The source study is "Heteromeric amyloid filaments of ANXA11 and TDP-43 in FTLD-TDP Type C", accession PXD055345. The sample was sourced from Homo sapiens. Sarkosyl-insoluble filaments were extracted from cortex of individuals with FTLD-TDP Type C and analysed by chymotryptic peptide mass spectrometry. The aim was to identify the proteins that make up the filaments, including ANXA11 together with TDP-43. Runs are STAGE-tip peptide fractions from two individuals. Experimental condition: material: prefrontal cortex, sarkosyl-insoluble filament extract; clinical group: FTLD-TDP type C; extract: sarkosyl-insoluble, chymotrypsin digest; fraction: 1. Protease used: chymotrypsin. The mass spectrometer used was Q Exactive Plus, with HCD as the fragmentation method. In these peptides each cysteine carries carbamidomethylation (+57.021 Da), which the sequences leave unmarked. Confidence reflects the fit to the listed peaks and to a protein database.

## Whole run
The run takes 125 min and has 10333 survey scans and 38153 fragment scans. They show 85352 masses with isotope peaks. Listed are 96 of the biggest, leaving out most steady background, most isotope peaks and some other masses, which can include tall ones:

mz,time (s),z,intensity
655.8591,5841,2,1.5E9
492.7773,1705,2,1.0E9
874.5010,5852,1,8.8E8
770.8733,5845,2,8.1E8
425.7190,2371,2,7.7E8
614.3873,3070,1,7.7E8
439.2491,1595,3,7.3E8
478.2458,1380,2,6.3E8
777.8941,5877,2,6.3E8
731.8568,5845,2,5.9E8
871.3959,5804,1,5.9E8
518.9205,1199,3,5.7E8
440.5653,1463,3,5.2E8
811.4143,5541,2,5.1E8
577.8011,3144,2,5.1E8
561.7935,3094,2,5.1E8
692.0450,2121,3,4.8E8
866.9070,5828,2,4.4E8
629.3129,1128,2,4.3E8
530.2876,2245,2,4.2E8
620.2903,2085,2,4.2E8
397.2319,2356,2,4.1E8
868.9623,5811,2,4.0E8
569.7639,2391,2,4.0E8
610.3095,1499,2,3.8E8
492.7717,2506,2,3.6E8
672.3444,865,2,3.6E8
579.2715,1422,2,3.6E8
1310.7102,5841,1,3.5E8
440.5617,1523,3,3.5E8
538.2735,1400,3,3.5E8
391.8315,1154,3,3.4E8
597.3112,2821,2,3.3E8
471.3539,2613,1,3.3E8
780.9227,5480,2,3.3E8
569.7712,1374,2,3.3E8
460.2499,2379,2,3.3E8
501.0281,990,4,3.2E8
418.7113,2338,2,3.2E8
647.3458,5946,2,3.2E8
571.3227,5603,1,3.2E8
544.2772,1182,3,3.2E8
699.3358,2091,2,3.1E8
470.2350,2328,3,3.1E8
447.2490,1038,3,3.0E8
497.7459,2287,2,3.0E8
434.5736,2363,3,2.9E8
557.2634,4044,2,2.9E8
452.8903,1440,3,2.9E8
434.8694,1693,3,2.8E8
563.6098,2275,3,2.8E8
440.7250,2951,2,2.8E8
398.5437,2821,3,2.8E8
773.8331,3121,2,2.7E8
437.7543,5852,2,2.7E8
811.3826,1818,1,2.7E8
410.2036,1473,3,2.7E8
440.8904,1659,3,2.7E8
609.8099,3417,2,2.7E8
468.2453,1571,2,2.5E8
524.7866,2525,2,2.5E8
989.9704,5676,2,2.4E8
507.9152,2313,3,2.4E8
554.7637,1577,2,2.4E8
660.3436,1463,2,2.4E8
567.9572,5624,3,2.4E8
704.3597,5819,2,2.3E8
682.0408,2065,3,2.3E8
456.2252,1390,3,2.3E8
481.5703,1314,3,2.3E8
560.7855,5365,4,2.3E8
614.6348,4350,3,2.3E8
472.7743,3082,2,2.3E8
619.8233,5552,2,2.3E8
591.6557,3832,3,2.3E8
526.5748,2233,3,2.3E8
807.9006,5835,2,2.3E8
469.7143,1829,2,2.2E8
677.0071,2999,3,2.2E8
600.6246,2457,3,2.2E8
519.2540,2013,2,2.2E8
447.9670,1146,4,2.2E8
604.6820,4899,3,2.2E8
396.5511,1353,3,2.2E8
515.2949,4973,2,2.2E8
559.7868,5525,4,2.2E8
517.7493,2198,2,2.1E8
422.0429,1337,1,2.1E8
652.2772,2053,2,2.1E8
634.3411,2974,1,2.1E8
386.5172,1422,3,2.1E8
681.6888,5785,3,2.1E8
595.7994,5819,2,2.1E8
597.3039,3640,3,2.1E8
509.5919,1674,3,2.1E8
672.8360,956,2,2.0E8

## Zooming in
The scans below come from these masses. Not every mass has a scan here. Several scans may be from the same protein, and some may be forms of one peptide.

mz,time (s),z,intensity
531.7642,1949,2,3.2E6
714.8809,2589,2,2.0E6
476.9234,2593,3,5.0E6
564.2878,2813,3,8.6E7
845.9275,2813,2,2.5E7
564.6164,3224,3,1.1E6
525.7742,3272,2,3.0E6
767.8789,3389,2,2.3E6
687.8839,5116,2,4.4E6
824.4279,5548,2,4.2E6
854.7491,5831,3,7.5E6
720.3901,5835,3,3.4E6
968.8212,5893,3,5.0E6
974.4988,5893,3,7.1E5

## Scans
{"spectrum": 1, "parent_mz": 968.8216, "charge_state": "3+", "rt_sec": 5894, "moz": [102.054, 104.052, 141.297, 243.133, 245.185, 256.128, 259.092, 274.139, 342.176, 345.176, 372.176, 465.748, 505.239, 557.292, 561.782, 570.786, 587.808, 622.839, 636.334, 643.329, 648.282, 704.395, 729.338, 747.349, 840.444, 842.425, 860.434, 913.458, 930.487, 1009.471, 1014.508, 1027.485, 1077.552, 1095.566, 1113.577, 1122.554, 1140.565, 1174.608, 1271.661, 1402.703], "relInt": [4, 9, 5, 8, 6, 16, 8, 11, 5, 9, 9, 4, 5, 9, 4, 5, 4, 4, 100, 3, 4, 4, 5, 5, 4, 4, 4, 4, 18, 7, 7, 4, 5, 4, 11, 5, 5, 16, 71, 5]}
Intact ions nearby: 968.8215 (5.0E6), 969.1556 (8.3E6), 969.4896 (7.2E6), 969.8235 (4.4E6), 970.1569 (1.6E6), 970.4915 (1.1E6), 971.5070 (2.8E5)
Fragment ions: 245.185 = y2 +IL, 704.395 = y6, 930.487 = y8 +PE, 465.748 = y8(2+), 1077.552 = y9 +F, 1174.608 = y10 +P, 587.808 = y10(2+), 1271.661 = y11 +P, 636.334 = y11(2+), 1402.703 = y12 +M, 274.139 = b3 +SSV, 345.176 = b4 +A, 648.282 = b7 +STD, 747.349 = b8 +V, 860.434 = b9 +L, 256.128 = b3-H2O, 729.338 = b8-H2O, 842.425 = b9-H2O, 913.458 = b10-H2O, 1014.508 = b11-H2O, 1113.577 = b12-H2O, 243.133 = internal-LE, 259.092 = internal-EE, 372.176 = internal-LEE, 102.054 = immonium E, 104.052 = immonium M
Rank 1: SSVASTDVLATVLEEMPPFPERESSIL - good, 90%

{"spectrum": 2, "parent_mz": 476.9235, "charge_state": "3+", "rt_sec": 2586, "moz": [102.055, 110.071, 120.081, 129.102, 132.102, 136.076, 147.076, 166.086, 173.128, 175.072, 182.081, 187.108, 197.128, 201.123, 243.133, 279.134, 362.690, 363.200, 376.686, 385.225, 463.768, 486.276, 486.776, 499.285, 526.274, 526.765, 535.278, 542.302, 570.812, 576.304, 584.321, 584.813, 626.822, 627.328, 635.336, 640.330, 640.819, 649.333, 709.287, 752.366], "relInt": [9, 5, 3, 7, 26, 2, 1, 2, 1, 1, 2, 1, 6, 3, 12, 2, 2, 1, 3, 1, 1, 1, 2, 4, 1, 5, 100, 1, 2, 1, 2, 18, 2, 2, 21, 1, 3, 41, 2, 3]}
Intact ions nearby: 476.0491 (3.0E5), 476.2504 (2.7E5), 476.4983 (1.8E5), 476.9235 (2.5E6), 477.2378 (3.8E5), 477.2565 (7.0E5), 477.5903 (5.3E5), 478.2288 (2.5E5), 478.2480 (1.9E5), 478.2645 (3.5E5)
Fragment ions: 132.102 = y1 +L, 385.225 = b7(2+), 535.278 = b10(2+) +NAD, 584.813 = b11(2+) +V, 649.333 = b12(2+) +E, 243.133 = y2-H2O, 526.274 = b10-H2O(2+), 526.765 = b10-NH3(2+), 576.304 = b11-NH3(2+), 640.330 = b12-H2O(2+), 640.819 = b12-NH3(2+), 102.055 = immonium E
Rank 1: RAGSQLRNADVEL - good, 90%

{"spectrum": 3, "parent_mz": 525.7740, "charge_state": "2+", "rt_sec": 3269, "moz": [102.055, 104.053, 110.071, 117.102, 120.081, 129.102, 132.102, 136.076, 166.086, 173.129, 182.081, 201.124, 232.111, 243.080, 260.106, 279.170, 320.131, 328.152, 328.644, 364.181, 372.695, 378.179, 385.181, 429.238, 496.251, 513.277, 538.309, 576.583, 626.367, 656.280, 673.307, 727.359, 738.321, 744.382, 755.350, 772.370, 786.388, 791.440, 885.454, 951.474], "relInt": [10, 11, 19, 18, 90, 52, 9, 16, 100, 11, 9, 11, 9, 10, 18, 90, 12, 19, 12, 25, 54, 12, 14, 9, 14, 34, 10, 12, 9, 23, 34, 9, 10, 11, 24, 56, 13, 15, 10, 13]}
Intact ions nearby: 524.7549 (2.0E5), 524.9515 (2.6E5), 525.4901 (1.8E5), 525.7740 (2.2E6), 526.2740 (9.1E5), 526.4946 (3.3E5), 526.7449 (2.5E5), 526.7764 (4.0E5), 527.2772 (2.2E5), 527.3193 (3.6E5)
Fragment ions: 166.086 = y1 +F, 279.170 = y2 +L, 791.440 = y7, 951.474 = y8 +C, 260.106 = b2 +VC, 673.307 = b6, 772.370 = b7 +V, 885.454 = b8 +L, 656.280 = b6-NH3, 328.152 = b6-H2O(2+), 328.644 = b6-NH3(2+), 755.350 = b7-NH3, 378.179 = b7-NH3(2+), 232.111 = a2, 744.382 = a7, 385.181 = internal-NNGV, 120.081 = immonium F
Rank 1: VCKNNGVLF - firm, 99%

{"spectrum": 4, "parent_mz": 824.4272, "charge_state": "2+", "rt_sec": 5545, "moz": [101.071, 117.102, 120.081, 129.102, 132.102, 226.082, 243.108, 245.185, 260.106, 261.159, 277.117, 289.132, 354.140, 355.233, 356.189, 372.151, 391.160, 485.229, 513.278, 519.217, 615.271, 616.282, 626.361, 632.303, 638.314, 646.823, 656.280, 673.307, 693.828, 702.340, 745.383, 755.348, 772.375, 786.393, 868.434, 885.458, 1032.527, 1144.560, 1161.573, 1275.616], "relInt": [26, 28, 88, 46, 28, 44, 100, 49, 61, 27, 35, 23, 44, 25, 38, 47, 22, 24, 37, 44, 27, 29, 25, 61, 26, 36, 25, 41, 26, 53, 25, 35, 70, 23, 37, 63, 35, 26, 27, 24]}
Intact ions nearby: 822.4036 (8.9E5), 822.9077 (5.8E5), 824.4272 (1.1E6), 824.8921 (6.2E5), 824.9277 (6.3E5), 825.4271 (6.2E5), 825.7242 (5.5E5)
Relative to scan 3, the neutral mass is about 597.31 Da heavier. The peaks in common include that scan's b2, b6, b7 and b8.
Fragment ions: 132.102 = y1 +L, 245.185 = y2 +L, 260.106 = b2 +VC, 616.282 = b5 +KNN, 673.307 = b6 +G, 772.375 = b7 +V, 885.458 = b8 +L, 1032.527 = b9 +F, 1161.573 = b10 +E, 1275.616 = b11 +N, 638.314 = b11(2+), 702.340 = b12(2+) +Q, 355.233 = y3-H2O, 745.383 = y6-H2O, 656.280 = b6-NH3, 755.348 = b7-NH3, 868.434 = b8-NH3, 693.828 = b12-NH3(2+), 243.108 = internal-NQ, 261.159 = internal-LF, 277.117 = internal-FE, 289.132 = internal-CK, 354.140 = internal-ENQ-H2O, 356.189 = internal-NQL, 372.151 = internal-ENQ, 391.160 = internal-FEN, 519.217 = internal-FENQ, 101.071 = immonium Q, 120.081 = immonium F
Rank 1: VCKNNGVLFENQLL - firm, 99%

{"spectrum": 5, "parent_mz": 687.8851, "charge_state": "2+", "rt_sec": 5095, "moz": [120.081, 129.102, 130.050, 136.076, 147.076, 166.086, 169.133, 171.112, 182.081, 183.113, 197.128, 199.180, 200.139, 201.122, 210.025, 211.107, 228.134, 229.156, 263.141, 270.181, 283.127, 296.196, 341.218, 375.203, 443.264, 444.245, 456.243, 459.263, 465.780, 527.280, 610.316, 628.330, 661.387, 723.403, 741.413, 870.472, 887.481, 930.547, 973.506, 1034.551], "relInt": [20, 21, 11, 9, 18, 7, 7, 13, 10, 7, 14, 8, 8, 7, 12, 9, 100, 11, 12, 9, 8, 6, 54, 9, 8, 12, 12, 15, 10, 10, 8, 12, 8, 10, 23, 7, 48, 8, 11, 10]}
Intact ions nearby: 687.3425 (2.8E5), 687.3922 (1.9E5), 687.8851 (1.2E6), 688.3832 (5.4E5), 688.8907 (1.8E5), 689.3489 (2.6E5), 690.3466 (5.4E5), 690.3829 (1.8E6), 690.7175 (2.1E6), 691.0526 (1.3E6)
Fragment ions: 147.076 = y1 +Q, 661.387 = y6, 887.481 = y8 +PE, 444.245 = y8(2+), 1034.551 = y9 +F, 228.134 = b2 +IN, 341.218 = b3 +L, 130.050 = y1-NH3, 211.107 = b2-NH3, 200.139 = a2, 375.203 = internal-NLF, 456.243 = internal-PETK, 527.280 = internal-PETKA, 628.330 = internal-PETKAT, 120.081 = immonium F
Rank 1: INLFPETKATIQ - good, 90%

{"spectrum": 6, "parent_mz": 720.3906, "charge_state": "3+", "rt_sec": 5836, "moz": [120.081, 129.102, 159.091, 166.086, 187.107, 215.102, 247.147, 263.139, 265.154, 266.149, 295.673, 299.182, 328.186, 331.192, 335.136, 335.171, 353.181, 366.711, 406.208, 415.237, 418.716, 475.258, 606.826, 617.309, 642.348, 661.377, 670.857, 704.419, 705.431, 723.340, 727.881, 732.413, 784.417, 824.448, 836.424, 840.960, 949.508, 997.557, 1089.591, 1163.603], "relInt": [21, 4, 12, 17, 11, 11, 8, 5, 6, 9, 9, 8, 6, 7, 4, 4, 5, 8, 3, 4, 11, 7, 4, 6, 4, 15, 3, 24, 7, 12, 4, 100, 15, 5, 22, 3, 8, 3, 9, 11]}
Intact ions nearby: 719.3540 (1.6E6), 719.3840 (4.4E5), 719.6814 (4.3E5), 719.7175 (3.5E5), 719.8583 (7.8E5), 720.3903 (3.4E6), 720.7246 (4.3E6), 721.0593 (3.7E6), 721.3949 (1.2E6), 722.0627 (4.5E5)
Fragment ions: 166.086 = y1 +F, 265.154 = y2 +V, 299.182 = b3 +RAA, 247.147 = b5(2+) +PP, 295.673 = b6(2+) +P, 661.377 = b7 +A, 331.192 = b7(2+), 732.413 = b8 +A, 366.711 = b8(2+), 415.237 = b9(2+) +P, 997.557 = b11 +PA, 606.826 = b14(2+) +SAG, 642.348 = b15(2+) +A, 670.857 = b16(2+) +G, 727.881 = b17(2+) +N, 784.417 = b18(2+) +L, 840.960 = b19(2+) +L, 704.419 = a8, 187.107 = internal-VD-CO, 215.102 = internal-VD, 266.149 = internal-APP, 328.186 = internal-LVD, 353.181 = internal-PPAS, 120.081 = immonium F
Rank 1: RAAPPPAAPPASAGAGNLLVDVF - firm, 99%

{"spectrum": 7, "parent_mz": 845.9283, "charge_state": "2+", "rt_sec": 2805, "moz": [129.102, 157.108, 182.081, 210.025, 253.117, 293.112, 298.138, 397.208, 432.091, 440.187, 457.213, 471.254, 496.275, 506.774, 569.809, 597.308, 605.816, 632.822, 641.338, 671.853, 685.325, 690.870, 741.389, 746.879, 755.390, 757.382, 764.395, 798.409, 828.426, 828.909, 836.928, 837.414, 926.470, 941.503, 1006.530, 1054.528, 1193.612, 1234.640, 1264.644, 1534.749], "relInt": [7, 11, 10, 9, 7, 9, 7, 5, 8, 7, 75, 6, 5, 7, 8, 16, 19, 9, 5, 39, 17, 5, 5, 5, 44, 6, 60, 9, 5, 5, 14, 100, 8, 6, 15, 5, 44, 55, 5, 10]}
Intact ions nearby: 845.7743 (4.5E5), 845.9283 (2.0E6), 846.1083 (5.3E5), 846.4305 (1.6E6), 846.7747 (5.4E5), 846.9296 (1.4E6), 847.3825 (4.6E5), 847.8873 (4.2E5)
Fragment ions: 182.081 = y1 +Y, 1006.530 = y8, 1234.640 = y10 +VE, 1534.749 = y13 +NAD, 457.213 = b4, 685.325 = b6 +VE, 798.409 = b7 +L, 926.470 = b8 +Q, 1054.528 = b9 +Q, 605.816 = b10(2+) +R, 641.338 = b11(2+) +A, 690.870 = b12(2+) +V, 755.390 = b13(2+) +E, 293.112 = y2-H2O, 440.187 = b4-NH3, 597.308 = b10-NH3(2+), 1264.644 = b11-NH3, 632.822 = b11-NH3(2+), 746.879 = b13-NH3(2+), 836.928 = parent-H2O(2+), 837.414 = parent-NH3(2+)
Rank 1: RNADVELQQRAVEY - firm, 99%

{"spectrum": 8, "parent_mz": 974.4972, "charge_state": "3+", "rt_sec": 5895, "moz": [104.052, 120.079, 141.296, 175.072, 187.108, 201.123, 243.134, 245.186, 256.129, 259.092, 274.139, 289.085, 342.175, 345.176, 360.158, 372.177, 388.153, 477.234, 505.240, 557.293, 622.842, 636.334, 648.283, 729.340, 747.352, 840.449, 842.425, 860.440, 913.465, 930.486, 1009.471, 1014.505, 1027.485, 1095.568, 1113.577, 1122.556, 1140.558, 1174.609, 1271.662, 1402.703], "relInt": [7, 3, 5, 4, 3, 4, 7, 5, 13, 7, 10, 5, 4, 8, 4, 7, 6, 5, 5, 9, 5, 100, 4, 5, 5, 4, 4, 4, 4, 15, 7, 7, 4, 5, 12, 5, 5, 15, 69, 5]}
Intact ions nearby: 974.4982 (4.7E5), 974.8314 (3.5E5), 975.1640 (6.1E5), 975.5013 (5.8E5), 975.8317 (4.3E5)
Fragment ions: 245.186 = y2 +IL, 930.486 = y8, 1174.609 = y10 +PF, 1271.662 = y11 +P, 636.334 = y11(2+), 175.072 = b2 +SS, 274.139 = b3 +V, 345.176 = b4 +A, 648.283 = b7 +STD, 747.352 = b8 +V, 860.440 = b9 +L, 256.129 = b3-H2O, 729.340 = b8-H2O, 842.425 = b9-H2O, 913.465 = b10-H2O, 1014.505 = b11-H2O, 1113.577 = b12-H2O, 187.108 = internal-SV, 201.123 = internal-TV, 243.134 = internal-LE, 259.092 = internal-EE, 372.177 = internal-LEE, 104.052 = immonium M, 120.079 = immonium F
Rank 1: SSVASTDVLATVLEEM(ox)PPFPERESSIL as its M+1 isotope - good, 90%

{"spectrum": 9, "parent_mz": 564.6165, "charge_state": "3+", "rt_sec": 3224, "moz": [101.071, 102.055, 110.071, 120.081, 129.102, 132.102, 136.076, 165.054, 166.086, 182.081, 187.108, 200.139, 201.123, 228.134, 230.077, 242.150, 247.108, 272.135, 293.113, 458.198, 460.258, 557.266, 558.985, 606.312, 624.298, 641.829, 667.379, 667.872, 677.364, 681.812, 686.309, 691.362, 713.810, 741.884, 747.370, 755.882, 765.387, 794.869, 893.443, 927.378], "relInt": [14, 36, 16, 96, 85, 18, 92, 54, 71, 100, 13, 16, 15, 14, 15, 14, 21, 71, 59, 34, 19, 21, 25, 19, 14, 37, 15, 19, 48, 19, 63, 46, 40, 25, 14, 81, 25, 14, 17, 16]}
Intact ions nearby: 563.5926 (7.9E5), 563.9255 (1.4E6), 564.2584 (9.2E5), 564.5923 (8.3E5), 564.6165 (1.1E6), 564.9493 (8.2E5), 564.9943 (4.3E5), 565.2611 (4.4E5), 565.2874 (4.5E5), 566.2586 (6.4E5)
Compared with scan 7, the neutral mass is about 0.99 Da heavier. The peaks in common include that scan's y1. Shifted by that mass, divided by the ion's charge: scan 7's b4 to 458.198, b6 to 686.309, b10(2+) to 606.312, b11(2+) to 641.829, b12(2+) to 691.362.
Fragment ions: 182.081 = y1 +Y, 765.387 = y6, 893.443 = y7 +Q, 272.135 = b2 +RN(deam), 458.198 = b4 +AD, 557.266 = b5 +V, 686.309 = b6 +E, 606.312 = b10(2+), 641.829 = b11(2+) +A, 691.362 = b12(2+) +V, 755.882 = b13(2+) +E, 293.113 = y2-H2O, 747.370 = y6-H2O, 242.150 = internal-LQ, 101.071 = immonium Q, 102.055 = immonium E, 136.076 = immonium Y
Rank 1: RN(deam)ADVELQQRAVEY - firm, 98%

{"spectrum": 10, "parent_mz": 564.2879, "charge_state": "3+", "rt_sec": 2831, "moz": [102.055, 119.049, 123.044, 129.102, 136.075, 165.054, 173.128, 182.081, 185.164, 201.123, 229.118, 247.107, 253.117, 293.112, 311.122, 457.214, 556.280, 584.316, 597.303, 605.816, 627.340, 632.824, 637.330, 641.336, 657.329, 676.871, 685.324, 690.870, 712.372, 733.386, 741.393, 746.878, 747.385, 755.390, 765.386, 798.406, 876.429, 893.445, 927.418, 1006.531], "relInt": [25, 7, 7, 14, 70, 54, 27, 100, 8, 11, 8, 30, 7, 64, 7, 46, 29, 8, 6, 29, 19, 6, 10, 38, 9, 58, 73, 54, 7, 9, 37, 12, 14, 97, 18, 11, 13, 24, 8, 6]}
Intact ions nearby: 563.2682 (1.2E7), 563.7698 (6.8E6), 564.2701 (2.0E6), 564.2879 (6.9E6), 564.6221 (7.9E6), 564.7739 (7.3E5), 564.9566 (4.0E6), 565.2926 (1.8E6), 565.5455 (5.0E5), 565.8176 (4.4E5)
Same neutral mass as scan 7, in a different charge state and at about the same time. Shared peaks include scan 7's b6, b7, b10(2+), b11(2+), b12(2+), b13(2+), y1 and y8.
Fragment ions: 182.081 = y1 +Y, 311.122 = y2 +E, 637.330 = y5 +RAV, 765.386 = y6 +Q, 893.445 = y7 +Q, 1006.531 = y8 +L, 457.214 = b4, 556.280 = b5 +V, 685.324 = b6 +E, 798.406 = b7 +L, 605.816 = b10(2+) +QQR, 641.336 = b11(2+) +A, 690.870 = b12(2+) +V, 755.390 = b13(2+) +E, 293.112 = y2-H2O, 597.303 = b10-NH3(2+), 632.824 = b11-NH3(2+), 746.878 = b13-NH3(2+), 657.329 = a6, 201.123 = internal-VE-CO, 229.118 = internal-VE, 102.055 = immonium E, 136.075 = immonium Y, 747.385 = b13-NH3(2+) M+1
Rank 1: RNADVELQQRAVEY - firm, 99%

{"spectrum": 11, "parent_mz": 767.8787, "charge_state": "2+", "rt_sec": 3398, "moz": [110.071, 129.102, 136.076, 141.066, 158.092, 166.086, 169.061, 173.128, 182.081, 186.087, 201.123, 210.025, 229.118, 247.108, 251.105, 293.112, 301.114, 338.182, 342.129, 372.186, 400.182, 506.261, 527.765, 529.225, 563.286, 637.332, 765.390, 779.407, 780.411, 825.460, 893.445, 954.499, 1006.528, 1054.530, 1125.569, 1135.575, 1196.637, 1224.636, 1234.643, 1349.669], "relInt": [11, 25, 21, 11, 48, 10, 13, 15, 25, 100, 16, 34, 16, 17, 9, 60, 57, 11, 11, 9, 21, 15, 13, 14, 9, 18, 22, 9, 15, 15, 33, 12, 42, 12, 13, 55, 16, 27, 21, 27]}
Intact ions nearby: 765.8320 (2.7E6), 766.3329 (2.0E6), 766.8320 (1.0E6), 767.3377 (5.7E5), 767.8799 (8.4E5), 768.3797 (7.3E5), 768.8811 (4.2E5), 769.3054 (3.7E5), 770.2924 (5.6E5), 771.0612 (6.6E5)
Relative to scan 10, the neutral mass is about 156.10 Da lighter. The peaks in common include scan 10's y1, y5, y6, y7 and y8. Shifted by that mass, divided by the ion's charge: that scan's b4 to 301.114 (b3 here), b5 to 400.182 (b4 here), b6 to 529.225 (b5 here), b10(2+) to 527.765 (b9(2+) here), b11(2+) to 563.286 (b10(2+) here).
Fragment ions: 182.081 = y1 +Y, 637.332 = y5, 765.390 = y6 +Q, 893.445 = y7 +Q, 1006.528 = y8 +L, 1135.575 = y9 +E, 1234.643 = y10 +V, 1349.669 = y11 +D, 186.087 = b2 +NA, 301.114 = b3 +D, 400.182 = b4 +V, 529.225 = b5 +E, 1054.530 = b9, 527.765 = b9(2+), 1125.569 = b10 +A, 563.286 = b10(2+), 1224.636 = b11 +V, 293.112 = y2-H2O, 169.061 = b2-NH3, 158.092 = a2, 372.186 = a4, 1196.637 = a11, 201.123 = internal-VE-CO, 229.118 = internal-VE, 136.076 = immonium Y
Rank 1: NADVELQQRAVEY - firm, 99%

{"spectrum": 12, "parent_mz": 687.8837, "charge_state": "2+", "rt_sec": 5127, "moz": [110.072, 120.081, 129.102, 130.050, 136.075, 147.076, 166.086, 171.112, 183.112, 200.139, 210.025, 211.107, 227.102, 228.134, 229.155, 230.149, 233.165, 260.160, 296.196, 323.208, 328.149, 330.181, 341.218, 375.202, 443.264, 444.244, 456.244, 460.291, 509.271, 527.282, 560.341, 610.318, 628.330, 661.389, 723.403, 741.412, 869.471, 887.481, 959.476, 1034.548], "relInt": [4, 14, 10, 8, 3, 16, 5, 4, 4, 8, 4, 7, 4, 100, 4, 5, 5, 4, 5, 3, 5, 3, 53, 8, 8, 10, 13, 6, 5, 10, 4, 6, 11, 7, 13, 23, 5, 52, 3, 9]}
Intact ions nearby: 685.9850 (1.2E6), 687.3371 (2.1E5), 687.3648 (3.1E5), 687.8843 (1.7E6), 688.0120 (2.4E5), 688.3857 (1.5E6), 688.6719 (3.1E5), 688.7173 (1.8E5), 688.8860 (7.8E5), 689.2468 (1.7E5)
The same precursor as scan 5. The peaks in common include that scan's b2, b3, y1, y6, y8, y8(2+) and y9.
Fragment ions: 147.076 = y1 +Q, 260.160 = y2 +I, 560.341 = y5 +KAT, 661.389 = y6 +T, 887.481 = y8 +PE, 444.244 = y8(2+), 1034.548 = y9 +F, 228.134 = b2 +IN, 341.218 = b3 +L, 130.050 = y1-NH3, 869.471 = y8-H2O, 211.107 = b2-NH3, 323.208 = b3-H2O, 200.139 = a2, 227.102 = internal-PE, 230.149 = internal-TK, 328.149 = internal-PET, 375.202 = internal-NLF, 456.244 = internal-PETK, 527.282 = internal-PETKA, 628.330 = internal-PETKAT, 120.081 = immonium F
Rank 1: INLFPETKATIQ - firm, 99%

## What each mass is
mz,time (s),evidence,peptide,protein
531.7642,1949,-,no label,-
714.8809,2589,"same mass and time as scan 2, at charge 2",RAGSQLRNADVEL,AP2A1
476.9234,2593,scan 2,RAGSQLRNADVEL,AP2A1
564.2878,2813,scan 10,RNADVELQQRAVEY,AP2A1 (or a close relative)
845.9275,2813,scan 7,RNADVELQQRAVEY,AP2A1 (or a close relative)
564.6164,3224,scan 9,RN(deam)ADVELQQRAVEY,AP2A1 (or a close relative)
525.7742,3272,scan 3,VCKNNGVLF,AP2A1 (or a close relative)
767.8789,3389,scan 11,NADVELQQRAVEY,AP2A1 (or a close relative)
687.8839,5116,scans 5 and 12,INLFPETKATIQ,AP2A1
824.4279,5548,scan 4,VCKNNGVLFENQLL,AP2A1 (or a close relative)
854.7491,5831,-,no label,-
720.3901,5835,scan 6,RAAPPPAAPPASAGAGNLLVDVF,AP2A1
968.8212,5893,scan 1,SSVASTDVLATVLEEMPPFPERESSIL,AP2A1
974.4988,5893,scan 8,SSVASTDVLATVLEEM(ox)PPFPERESSIL as its M+1 isotope,AP2A1

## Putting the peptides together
- Scans 1, 2, 3, 4, 5, 6, 7, 8, 9, 10, 11 and 12: 8 peptides of AP-2 complex subunit alpha-1 (AP2A1, O95782). These scans cover residues 549-560, 564-583, 587-613, 664-686 and 748-761 of its 977 residues. 4 of the peptides could also come from a close relative.